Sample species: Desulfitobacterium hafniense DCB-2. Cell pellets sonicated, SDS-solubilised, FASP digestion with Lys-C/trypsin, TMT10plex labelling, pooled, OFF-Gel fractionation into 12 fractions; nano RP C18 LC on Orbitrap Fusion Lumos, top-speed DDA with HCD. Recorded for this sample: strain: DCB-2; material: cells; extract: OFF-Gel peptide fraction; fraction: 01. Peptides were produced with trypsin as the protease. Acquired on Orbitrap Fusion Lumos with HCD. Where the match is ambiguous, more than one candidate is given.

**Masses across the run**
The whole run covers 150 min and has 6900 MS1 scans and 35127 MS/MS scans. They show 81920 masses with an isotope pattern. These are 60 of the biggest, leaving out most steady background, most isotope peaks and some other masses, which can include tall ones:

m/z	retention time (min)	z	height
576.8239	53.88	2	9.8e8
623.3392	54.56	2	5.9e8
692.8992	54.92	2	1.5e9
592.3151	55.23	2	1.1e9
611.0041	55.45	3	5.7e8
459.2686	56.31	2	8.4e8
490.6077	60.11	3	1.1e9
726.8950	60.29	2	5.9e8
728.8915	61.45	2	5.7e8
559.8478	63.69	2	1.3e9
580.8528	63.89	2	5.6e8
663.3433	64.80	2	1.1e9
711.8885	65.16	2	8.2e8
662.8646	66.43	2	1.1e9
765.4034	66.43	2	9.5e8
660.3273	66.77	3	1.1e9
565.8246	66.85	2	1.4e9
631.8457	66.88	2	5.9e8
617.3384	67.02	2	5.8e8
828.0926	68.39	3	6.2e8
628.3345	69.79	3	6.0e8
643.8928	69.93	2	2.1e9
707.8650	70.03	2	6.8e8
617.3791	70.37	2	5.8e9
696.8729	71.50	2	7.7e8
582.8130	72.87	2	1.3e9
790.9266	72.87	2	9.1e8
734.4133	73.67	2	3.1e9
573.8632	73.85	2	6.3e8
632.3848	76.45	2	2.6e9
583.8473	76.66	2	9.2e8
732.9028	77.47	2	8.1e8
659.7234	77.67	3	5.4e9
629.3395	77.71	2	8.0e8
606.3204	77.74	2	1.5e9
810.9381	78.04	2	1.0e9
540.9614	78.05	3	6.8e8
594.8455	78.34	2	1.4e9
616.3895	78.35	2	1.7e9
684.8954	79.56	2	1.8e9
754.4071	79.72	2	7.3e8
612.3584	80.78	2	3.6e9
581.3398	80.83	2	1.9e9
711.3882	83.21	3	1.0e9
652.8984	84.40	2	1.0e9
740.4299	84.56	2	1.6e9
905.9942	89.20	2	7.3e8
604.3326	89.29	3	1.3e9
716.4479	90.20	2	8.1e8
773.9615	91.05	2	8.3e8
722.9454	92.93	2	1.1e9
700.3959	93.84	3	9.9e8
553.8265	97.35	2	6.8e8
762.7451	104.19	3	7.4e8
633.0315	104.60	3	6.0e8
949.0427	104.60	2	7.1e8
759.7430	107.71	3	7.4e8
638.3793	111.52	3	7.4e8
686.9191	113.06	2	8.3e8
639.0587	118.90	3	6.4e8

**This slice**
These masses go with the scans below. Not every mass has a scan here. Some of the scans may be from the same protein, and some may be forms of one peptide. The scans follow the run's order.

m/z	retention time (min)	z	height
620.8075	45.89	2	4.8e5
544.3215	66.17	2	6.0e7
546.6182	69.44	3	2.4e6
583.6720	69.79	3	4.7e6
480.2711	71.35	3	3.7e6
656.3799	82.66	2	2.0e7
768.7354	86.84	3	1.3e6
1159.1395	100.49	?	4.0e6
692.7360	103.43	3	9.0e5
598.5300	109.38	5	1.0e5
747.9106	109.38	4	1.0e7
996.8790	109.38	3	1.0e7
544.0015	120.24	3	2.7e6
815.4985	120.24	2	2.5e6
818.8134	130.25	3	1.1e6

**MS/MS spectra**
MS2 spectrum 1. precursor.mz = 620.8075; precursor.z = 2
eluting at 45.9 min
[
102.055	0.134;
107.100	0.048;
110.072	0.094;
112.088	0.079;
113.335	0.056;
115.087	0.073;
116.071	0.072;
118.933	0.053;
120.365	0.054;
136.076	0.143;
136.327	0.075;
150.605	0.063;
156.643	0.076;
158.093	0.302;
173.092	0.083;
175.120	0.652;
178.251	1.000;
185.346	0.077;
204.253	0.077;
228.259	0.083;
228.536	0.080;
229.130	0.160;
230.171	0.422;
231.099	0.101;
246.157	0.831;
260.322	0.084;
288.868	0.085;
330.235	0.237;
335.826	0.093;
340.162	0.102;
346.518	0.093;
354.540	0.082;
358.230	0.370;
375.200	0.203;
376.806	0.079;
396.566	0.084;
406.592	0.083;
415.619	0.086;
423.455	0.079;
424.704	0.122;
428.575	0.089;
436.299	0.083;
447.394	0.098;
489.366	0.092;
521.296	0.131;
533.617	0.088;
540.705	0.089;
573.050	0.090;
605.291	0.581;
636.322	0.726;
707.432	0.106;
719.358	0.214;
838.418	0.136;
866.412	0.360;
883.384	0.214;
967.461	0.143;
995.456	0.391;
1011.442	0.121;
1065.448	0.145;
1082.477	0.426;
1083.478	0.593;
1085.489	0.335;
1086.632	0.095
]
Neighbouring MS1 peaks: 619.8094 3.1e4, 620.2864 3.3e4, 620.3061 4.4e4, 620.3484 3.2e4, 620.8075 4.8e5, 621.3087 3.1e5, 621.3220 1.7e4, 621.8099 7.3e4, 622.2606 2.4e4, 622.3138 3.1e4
Interpretation: (+229.16)-QYDTEEAR
Match probability: 0.99
Explained peaks: 102.055 imm(E); 112.088 imm(R-NH3); 136.076 imm(Y); 158.093 y1-NH3; 175.120 y1; 229.130 y2-NH3; 230.171 cleaved tag; 231.099 int. TE; 246.157 y2; 330.235 a1; 358.230 b1; 375.200 y3; 521.296 b2; 605.291 y5; 636.322 b3; 719.358 b4-H2O; 838.418 a5; 866.412 b5; 883.384 y7; 967.461 a6; 995.456 b6

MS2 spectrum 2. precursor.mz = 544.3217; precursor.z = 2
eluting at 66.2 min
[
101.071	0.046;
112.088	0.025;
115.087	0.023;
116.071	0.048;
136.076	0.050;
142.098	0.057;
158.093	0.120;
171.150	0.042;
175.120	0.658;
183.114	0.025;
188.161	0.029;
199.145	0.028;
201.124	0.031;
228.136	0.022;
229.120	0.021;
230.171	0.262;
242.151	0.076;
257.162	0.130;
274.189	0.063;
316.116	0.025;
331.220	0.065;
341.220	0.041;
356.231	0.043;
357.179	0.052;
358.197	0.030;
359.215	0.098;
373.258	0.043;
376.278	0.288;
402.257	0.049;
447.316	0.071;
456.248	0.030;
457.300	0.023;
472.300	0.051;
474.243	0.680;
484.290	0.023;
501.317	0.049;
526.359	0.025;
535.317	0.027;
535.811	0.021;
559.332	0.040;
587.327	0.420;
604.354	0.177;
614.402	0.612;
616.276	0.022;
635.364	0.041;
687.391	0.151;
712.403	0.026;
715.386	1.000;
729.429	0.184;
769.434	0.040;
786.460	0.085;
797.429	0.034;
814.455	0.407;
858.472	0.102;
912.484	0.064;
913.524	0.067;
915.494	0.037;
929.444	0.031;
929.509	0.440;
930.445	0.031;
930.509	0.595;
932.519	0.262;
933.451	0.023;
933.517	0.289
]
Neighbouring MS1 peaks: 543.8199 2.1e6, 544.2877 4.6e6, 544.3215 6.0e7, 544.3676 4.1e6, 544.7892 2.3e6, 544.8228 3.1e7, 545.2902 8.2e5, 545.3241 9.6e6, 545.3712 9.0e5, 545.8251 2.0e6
Interpretation: (+229.16)-EDLQVVR
Match probability: 0.99
Explained peaks: 101.071 imm(Q); 112.088 imm(R-NH3); 158.093 y1-NH3; 171.150 int. VV-CO; 175.120 y1; 199.145 int. VV; 201.124 int. DL-CO; 228.136 int. QV; 229.120 int. DL; 230.171 cleaved tag; 242.151 int. LQ; 257.162 y2-NH3; 274.189 y2; 331.220 a1; 341.220 int. LQV; 356.231 y3-NH3; 357.179 int. DLQ; 359.215 b1; 373.258 y3; 456.248 int. DLQV; 474.243 b2; 484.290 y4-NH3; 501.317 y4; 535.317 p-H2O++; 535.811 p-NH3++; 559.332 a3; 587.327 b3; 614.402 y5; 687.391 a4; 712.403 y6-NH3; 715.386 b4; 729.429 y6; 786.460 a5; 797.429 b5-NH3; 814.455 b5; 913.524 b6

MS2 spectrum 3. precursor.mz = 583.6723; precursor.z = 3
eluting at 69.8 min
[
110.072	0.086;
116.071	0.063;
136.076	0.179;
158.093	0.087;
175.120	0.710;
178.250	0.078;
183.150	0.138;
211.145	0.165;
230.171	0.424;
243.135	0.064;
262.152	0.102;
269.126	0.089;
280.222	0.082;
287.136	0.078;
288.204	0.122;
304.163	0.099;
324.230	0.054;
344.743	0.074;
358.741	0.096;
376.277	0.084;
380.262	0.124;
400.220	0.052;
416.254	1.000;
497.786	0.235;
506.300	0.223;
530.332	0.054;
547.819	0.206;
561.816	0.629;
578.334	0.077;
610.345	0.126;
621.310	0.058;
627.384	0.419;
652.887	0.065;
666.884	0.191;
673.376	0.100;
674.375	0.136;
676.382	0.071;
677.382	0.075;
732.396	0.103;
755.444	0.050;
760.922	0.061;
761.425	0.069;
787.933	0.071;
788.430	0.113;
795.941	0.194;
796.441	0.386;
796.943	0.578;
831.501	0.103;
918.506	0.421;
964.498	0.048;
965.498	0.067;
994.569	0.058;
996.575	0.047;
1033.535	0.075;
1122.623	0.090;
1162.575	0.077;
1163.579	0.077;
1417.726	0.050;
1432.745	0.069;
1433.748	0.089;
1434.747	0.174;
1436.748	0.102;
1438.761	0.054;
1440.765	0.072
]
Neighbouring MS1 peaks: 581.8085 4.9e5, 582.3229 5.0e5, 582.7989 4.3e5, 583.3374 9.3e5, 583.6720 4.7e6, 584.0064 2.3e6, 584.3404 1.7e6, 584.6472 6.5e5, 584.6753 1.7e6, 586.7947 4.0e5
Interpretation: (+229.16)-K(+229.16)EDYQPLIER
Match probability: 0.99
Explained peaks: 136.076 imm(Y); 158.093 y1-NH3; 175.120 y1; 183.150 int. PL-CO; 211.145 int. PL; 230.171 cleaved tag; 243.135 int. IE; 287.136 y2-NH3; 304.163 y2; 324.230 int. PLI; 358.741 b2++; 400.220 y3-NH3; 416.254 b3++; 497.786 b4++; 530.332 y4; 561.816 b5++; 610.345 b6++; 627.384 y5; 666.884 b7++; 755.444 y6; 831.501 b3; 918.506 y7; 994.569 b4; 1033.535 y8; 1122.623 b5; 1162.575 y9; 1163.579 y9 isotope

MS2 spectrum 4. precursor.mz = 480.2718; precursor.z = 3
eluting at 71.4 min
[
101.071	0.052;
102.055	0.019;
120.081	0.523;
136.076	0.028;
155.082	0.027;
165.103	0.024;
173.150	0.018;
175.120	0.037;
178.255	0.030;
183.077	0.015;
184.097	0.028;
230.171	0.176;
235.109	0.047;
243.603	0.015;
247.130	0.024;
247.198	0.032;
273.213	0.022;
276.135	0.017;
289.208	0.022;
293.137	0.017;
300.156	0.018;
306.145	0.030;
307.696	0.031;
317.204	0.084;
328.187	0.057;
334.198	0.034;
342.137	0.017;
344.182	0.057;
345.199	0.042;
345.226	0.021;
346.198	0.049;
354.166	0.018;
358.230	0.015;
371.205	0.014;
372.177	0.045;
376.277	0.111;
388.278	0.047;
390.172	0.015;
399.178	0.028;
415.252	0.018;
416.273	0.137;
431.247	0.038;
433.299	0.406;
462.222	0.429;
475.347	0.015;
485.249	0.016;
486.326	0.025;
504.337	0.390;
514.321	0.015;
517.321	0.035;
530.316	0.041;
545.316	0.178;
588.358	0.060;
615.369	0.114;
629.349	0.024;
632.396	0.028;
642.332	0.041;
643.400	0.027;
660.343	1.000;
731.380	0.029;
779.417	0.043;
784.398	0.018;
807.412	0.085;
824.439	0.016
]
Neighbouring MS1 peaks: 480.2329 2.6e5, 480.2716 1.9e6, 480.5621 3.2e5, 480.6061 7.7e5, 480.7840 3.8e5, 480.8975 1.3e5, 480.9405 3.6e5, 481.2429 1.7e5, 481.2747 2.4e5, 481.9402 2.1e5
Interpretation: (+229.16)-SVEDFQAGK(+229.16)
Match probability: 0.99
Explained peaks: 101.071 imm(Q); 102.055 imm(E); 120.081 imm(F); 230.171 cleaved tag; 276.135 int. FQ; 289.208 a1; 317.204 b1; 376.277 y1; 388.278 a2; 416.273 b2; 433.299 y2; 486.326 y3-H2O; 504.337 y3; 517.321 a3; 545.316 b3; 615.369 y4-NH3; 632.396 y4; 642.332 b4-H2O; 660.343 b4; 779.417 a5; 807.412 b5

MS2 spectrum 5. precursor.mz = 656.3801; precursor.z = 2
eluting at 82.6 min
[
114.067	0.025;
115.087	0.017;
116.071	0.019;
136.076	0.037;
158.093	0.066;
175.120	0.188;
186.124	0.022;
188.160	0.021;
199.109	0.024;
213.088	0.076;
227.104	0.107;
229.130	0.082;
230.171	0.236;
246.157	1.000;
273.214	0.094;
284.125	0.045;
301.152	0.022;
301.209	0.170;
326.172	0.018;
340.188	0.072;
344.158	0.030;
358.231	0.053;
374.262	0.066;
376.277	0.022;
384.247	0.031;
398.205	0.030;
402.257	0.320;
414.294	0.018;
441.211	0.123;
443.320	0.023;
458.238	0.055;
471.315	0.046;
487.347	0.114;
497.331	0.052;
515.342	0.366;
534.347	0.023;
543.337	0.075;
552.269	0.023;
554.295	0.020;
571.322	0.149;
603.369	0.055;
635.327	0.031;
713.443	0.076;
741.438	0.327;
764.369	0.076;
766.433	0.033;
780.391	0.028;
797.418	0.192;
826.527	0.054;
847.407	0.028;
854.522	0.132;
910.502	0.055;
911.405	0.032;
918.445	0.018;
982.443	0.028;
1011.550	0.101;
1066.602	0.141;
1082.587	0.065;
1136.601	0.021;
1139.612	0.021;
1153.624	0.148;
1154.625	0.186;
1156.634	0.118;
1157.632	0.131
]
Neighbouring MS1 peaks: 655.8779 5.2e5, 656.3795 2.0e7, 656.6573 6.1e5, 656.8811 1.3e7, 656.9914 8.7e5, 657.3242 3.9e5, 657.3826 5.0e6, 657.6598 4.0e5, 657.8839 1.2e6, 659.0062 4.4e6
Interpretation: (+229.16)-ATLPELPDAR
Match probability: 0.99
Explained peaks: 158.093 y1-NH3; 175.120 y1; 199.109 int. PE-CO; 213.088 int. PD; 227.104 int. PE; 229.130 y2-NH3; 230.171 cleaved tag; 246.157 y2; 273.214 a1; 284.125 int. PDA; 301.209 b1; 326.172 int. LPD; 340.188 int. LPE; 344.158 y3-NH3; 374.262 a2; 384.247 b2-H2O; 402.257 b2; 441.211 y4-NH3; 458.238 y4; 487.347 a3; 497.331 b3-H2O; 515.342 b3; 552.269 int. PELPD; 554.295 y5-NH3; 571.322 y5; 713.443 a5; 741.438 b5; 780.391 y7-NH3; 797.418 y7; 826.527 a6; 854.522 b6; 910.502 y8; 1011.550 y9; 1066.602 b8

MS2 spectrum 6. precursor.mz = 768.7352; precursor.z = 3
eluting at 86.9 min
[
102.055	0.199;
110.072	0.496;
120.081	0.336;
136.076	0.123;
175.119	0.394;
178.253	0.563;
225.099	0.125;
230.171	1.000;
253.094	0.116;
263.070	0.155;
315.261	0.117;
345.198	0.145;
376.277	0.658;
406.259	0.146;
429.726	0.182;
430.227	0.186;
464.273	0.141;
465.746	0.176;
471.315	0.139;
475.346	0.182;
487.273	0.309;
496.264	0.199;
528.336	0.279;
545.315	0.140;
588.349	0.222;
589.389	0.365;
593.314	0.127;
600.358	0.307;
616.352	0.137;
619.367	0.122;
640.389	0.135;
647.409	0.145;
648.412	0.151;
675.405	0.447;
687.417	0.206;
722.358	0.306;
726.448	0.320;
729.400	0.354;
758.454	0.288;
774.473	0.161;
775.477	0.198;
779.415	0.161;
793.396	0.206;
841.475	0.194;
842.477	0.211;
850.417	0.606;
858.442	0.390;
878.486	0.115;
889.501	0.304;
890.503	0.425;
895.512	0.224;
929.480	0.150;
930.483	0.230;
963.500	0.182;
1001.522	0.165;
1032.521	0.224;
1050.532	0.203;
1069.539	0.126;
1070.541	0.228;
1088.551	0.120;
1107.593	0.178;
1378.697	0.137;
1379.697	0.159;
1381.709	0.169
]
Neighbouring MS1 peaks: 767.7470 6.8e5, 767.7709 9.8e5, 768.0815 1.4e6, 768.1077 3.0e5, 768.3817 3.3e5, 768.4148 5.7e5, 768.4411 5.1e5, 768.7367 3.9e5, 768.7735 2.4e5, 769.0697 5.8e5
Interpretation: (+229.16)-AYEEAGLSFPDHAVAITQR
Match probability: 0.99
Explained peaks: 102.055 imm(E); 110.072 imm(H); 120.081 imm(F); 136.076 imm(Y); 175.119 y1; 230.171 cleaved tag; 464.273 b2; 588.349 y5; 593.314 b3; 687.417 y6; 722.358 b4; 758.454 y7; 793.396 b5; 850.417 b6; 878.486 y8-NH3; 895.512 y8; 963.500 b7; 1032.521 b8-H2O; 1050.532 b8; 1107.593 y10

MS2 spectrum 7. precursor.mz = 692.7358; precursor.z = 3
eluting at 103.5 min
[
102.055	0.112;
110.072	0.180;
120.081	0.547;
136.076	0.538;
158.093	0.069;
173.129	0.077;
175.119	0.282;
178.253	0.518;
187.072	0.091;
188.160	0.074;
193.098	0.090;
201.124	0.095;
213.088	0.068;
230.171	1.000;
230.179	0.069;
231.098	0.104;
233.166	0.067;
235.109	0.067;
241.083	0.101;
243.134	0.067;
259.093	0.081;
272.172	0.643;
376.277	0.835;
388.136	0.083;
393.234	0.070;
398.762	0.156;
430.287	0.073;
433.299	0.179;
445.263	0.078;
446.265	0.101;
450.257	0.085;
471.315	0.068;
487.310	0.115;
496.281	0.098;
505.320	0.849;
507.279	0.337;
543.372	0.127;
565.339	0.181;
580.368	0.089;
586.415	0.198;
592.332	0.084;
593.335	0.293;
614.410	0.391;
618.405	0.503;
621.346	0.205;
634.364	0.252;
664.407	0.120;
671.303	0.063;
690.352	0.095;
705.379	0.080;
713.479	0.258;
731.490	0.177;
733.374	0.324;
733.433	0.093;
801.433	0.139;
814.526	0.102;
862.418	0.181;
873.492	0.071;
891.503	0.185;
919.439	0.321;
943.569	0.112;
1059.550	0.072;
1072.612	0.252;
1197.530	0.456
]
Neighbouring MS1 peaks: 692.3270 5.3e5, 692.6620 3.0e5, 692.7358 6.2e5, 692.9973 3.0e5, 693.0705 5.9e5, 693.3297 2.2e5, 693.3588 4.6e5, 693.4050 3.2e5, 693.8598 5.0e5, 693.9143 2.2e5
Interpretation: (+229.16)-VTLAVTEEIGTVEEK(+229.16)
Match probability: 0.99
Explained peaks: 102.055 imm(E); 230.171 cleaved tag; 376.277 y1; 430.287 b2; 487.310 y2-H2O; 505.320 y2; 543.372 b3; 586.415 a4; 614.410 b4; 634.364 y3; 713.479 b5; 733.433 y4; 814.526 b6; 873.492 y6-H2O; 891.503 y6; 943.569 b7; 1072.612 b8

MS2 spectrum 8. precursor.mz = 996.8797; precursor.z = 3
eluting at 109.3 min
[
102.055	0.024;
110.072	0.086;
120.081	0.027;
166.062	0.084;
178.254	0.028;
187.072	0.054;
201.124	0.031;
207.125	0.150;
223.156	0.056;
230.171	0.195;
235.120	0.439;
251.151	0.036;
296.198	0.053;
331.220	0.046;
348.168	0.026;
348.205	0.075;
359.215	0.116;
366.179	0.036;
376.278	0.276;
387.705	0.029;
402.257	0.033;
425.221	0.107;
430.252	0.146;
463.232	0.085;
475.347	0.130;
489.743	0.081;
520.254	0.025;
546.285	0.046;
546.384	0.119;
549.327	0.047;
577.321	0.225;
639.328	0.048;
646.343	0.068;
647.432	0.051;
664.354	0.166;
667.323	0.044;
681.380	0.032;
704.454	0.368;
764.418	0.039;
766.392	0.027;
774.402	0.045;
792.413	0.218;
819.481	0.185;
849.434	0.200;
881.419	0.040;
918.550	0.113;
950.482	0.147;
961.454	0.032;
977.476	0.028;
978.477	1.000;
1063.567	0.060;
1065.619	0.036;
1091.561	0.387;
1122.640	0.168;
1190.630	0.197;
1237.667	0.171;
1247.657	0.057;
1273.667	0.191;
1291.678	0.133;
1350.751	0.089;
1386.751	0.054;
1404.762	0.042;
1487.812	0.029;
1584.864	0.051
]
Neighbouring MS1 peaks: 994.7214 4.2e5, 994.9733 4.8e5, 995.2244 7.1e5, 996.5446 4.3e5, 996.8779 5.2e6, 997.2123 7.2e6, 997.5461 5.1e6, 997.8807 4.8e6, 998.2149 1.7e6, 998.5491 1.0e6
Interpretation: (+229.16)-EAFSQGEIVTLPHIDGFVDGTAVK(+229.16)
Match probability: 0.99
Explained peaks: 102.055 imm(E); 110.072 imm(H); 120.081 imm(F); 187.072 int. GE; 201.124 int. VT; 207.125 int. PH-CO; 223.156 int. HI-CO; 230.171 cleaved tag; 235.120 int. PH; 251.151 int. HI; 331.220 a1; 348.205 int. LPH; 359.215 b1; 366.179 int. HID; 376.278 y1; 402.257 a2; 430.252 b2; 463.232 int. PHID; 475.347 y2; 520.254 int. PHIDG; 546.384 y3; 549.327 a3; 577.321 b3; 646.343 b4-H2O; 647.432 y4; 664.354 b4; 667.323 int. PHIDGF; 704.454 y5; 764.418 a5; 774.402 b5-H2O; 792.413 b5; 819.481 y6; 849.434 b6; 918.550 y7; 950.482 a7; 961.454 b7-NH3; 978.477 b7; 1063.567 a8; 1065.619 y8; 1091.561 b8; 1122.640 y9; 1190.630 b9; 1237.667 y10; 1273.667 b10-H2O; 1291.678 b10; 1350.751 y11; 1386.751 b11-H2O; 1404.762 b11; 1487.812 y12; 1584.864 y13

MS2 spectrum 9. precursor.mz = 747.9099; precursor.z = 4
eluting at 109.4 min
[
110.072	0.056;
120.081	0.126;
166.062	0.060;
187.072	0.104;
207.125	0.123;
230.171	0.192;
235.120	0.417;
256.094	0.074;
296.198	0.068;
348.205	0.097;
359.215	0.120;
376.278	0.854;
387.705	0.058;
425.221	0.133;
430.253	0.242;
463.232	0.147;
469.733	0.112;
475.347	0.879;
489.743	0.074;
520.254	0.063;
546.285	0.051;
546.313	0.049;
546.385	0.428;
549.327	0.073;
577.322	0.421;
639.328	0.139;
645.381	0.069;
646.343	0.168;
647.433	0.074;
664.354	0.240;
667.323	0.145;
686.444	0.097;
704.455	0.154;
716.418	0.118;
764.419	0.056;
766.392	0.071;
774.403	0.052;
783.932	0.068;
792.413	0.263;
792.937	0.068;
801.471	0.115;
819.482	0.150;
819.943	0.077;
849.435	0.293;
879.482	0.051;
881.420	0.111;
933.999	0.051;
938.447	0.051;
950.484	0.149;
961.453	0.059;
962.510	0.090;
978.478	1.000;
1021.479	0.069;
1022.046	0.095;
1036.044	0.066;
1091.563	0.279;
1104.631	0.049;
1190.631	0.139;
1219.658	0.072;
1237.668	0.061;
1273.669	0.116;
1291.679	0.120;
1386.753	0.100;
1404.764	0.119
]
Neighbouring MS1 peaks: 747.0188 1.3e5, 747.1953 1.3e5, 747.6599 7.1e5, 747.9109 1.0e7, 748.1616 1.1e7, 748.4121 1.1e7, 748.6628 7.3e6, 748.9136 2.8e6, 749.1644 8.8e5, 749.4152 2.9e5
Same neutral mass as scan 8, at another charge and at about the same time. Recurring here: scan 8's b11, y1, y2, y3, y4, y5, y6 and y10.
Interpretation: (+229.16)-EAFSQGEIVTLPHIDGFVDGTAVK(+229.16)
Match probability: 0.99
Explained peaks: 110.072 imm(H); 120.081 imm(F); 187.072 int. GE; 207.125 int. PH-CO; 230.171 cleaved tag; 235.120 int. PH; 348.205 int. LPH; 359.215 b1; 376.278 y1; 430.253 b2; 463.232 int. PHID; 475.347 y2; 520.254 int. PHIDG; 546.385 y3; 549.327 a3; 577.322 b3; 646.343 b4-H2O; 647.433 y4; 664.354 b4; 667.323 int. PHIDGF; 686.444 y5-H2O; 704.455 y5; 764.419 a5; 774.403 b5-H2O; 783.932 y13-H2O++; 792.413 b5; 792.937 y13++; 801.471 y6-H2O; 819.482 y6; 819.943 b13++; 849.435 b6; 933.999 b15++; 950.484 a7; 961.453 b7-NH3; 962.510 b16++; 978.478 b7; 1036.044 b17++; 1091.563 b8; 1104.631 y9-H2O; 1190.631 b9; 1219.658 y10-H2O; 1237.668 y10; 1273.669 b10-H2O; 1291.679 b10; 1386.753 b11-H2O; 1404.764 b11

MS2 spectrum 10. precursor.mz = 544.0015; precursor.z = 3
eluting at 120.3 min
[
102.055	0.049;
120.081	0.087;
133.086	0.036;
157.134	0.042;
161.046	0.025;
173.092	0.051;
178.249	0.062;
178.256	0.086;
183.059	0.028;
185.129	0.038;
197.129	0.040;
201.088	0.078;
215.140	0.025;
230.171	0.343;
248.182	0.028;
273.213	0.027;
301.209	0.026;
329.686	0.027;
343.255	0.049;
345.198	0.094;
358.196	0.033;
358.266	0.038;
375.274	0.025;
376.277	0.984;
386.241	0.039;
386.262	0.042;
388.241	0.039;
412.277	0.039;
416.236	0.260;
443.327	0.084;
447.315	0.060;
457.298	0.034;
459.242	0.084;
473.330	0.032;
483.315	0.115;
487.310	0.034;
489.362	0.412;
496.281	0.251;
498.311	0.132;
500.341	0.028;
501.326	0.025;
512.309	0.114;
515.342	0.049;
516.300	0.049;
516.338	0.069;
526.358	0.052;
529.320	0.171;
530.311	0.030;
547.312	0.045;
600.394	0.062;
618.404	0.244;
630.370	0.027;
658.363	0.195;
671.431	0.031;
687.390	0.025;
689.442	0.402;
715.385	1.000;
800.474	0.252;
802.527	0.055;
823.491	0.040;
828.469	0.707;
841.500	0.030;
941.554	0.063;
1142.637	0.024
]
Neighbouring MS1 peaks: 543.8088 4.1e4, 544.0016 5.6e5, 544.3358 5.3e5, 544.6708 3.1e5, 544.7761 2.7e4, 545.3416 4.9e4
Interpretation: (+229.16)-ADIEGLIAELK(+229.16)
Match probability: 0.99
Explained peaks: 102.055 imm(E); 157.134 int. IA-CO; 173.092 int. AE-CO; 185.129 int. IA; 201.088 int. AE; 230.171 cleaved tag; 273.213 a1; 301.209 b1; 358.266 y1-H2O; 376.277 y1; 388.241 a2; 416.236 b2; 489.362 y2; 501.326 a3; 529.320 b3; 600.394 y3-H2O; 618.404 y3; 630.370 a4; 658.363 b4; 671.431 y4-H2O; 687.390 a5; 689.442 y4; 715.385 b5; 800.474 a6; 802.527 y5; 828.469 b6; 941.554 b7

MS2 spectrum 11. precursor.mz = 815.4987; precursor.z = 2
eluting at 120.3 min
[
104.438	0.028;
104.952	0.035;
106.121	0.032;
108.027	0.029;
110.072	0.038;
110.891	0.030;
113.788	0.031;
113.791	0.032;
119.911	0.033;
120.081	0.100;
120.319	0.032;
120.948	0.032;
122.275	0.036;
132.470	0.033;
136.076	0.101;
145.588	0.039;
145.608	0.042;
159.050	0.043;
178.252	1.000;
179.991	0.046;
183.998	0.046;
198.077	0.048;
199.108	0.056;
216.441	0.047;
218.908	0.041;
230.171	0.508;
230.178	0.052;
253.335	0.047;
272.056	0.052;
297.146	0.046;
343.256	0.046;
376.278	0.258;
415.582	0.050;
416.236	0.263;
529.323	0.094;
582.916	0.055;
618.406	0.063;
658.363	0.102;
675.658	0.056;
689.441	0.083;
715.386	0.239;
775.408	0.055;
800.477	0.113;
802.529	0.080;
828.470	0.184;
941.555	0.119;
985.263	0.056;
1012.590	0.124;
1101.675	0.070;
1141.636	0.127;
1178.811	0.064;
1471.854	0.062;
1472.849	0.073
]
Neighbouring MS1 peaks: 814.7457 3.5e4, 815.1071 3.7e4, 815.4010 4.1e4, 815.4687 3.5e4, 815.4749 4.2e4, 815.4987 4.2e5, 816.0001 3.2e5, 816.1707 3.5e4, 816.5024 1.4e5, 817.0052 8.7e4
The same neutral mass as scan 10, at another charge and at about the same time. Shared peaks include scan 10's b4, b5, b6, b7, y1, y3, y4 and y5.
Interpretation: (+229.16)-ADIEGLIAELK(+229.16)
Match probability: 0.99
Explained peaks: 230.171 cleaved tag; 376.278 y1; 416.236 b2; 529.323 b3; 618.406 y3; 658.363 b4; 689.441 y4; 715.386 b5; 800.477 a6; 802.529 y5; 828.470 b6; 941.555 b7; 1012.590 b8; 1101.675 y8; 1141.636 b9

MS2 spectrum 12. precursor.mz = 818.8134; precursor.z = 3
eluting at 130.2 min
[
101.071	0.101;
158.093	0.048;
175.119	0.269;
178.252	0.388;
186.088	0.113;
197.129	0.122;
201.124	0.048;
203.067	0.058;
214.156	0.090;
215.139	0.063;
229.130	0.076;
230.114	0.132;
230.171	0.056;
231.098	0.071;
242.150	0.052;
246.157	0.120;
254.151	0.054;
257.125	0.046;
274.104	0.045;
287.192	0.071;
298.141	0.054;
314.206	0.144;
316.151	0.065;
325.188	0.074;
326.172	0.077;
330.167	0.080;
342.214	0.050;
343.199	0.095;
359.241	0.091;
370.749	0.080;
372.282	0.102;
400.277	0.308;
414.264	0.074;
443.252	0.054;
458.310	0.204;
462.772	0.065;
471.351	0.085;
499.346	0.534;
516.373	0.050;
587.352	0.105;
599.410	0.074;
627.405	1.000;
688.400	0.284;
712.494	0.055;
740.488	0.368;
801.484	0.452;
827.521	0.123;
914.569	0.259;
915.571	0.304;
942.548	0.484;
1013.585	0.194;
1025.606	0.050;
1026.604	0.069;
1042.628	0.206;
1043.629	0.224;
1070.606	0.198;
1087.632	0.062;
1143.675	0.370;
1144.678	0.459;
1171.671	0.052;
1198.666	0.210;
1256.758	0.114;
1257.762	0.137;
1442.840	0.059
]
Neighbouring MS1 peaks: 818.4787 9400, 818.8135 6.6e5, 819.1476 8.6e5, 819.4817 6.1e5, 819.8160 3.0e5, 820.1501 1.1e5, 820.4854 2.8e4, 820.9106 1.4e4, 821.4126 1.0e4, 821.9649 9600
Interpretation: (+229.16)-GLVQISDAGQLTQILTEVIAR
Match probability: 0.99
Explained peaks: 101.071 imm(Q); 158.093 y1-NH3; 175.119 y1; 186.088 int. GQ; 197.129 int. LT-H2O; 201.124 int. IS; 203.067 int. SD; 214.156 int. QI-CO; 215.139 int. LT; 229.130 y2-NH3; 230.114 int. TQ; 230.171 cleaved tag; 231.098 int. TE; 242.150 int. QI; 246.157 y2; 257.125 int. AGQ; 274.104 int. SDA; 287.192 b1; 298.141 int. ISD-H2O; 316.151 int. ISD; 325.188 int. QLT-H2O; 330.167 int. TEV; 342.214 y3-NH3; 343.199 int. QLT; 359.241 y3; 372.282 a2; 400.277 b2; 443.252 int. LTEV; 458.310 y4; 471.351 a3; 499.346 b3; 587.352 y5; 599.410 a4; 627.405 b4; 688.400 y6; 712.494 a5; 740.488 b5; 801.484 y7; 827.521 b6; 914.569 y8; 942.548 b7; 1013.585 b8; 1025.606 y9-NH3; 1042.628 y9; 1043.629 y9 isotope; 1070.606 b9; 1143.675 y10; 1144.678 y10 isotope; 1198.666 b10; 1256.758 y11; 1257.762 y11 isotope

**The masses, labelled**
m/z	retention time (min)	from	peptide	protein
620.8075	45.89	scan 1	(+229.16)-QYDTEEAR	Peptidase M56 BlaR1 (B8G1I8)
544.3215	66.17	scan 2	(+229.16)-EDLQVVR	ilvA
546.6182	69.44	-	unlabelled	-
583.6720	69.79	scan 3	(+229.16)-K(+229.16)EDYQPLIER	ilvA
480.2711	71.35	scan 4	(+229.16)-SVEDFQAGK(+229.16)	gatB
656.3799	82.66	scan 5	(+229.16)-ATLPELPDAR	gatB
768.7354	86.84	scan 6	(+229.16)-AYEEAGLSFPDHAVAITQR	pgi
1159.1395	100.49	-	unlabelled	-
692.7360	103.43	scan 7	(+229.16)-VTLAVTEEIGTVEEK(+229.16)	Peptidase M56 BlaR1 (B8G1I8)
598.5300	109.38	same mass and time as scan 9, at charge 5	(+229.16)-EAFSQGEIVTLPHIDGFVDGTAVK(+229.16)	ilvA
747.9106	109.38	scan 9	(+229.16)-EAFSQGEIVTLPHIDGFVDGTAVK(+229.16)	ilvA
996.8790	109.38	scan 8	(+229.16)-EAFSQGEIVTLPHIDGFVDGTAVK(+229.16)	ilvA
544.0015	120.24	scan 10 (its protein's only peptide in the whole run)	(+229.16)-ADIEGLIAELK(+229.16)	3'-phosphate/5'-hydroxy nucleic acid ligase (B8FV64) (rests on one peptide)
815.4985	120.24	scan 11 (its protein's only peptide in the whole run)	(+229.16)-ADIEGLIAELK(+229.16)	3'-phosphate/5'-hydroxy nucleic acid ligase (B8FV64) (rests on one peptide)
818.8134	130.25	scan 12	(+229.16)-GLVQISDAGQLTQILTEVIAR	gatB

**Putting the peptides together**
- Scans 1 and 7: 2 peptides of Peptidase M56 BlaR1 (Dhaf_3222, B8G1I8). These scans cover residues 411-418 and 538-552 of its 747 residues.
- Scans 2, 3, 8 and 9: 3 peptides of L-threonine dehydratase (ilvA, B8FYH6). These scans cover residues 44-50, 217-240 and 384-393 of its 415 residues.
- Scans 4, 5 and 12: 3 peptides of Aspartyl/glutamyl-tRNA(Asn/Gln) amidotransferase subunit B (gatB, B8FXM2). These scans cover residues 296-305, 414-434 and 438-446 of its 481 residues.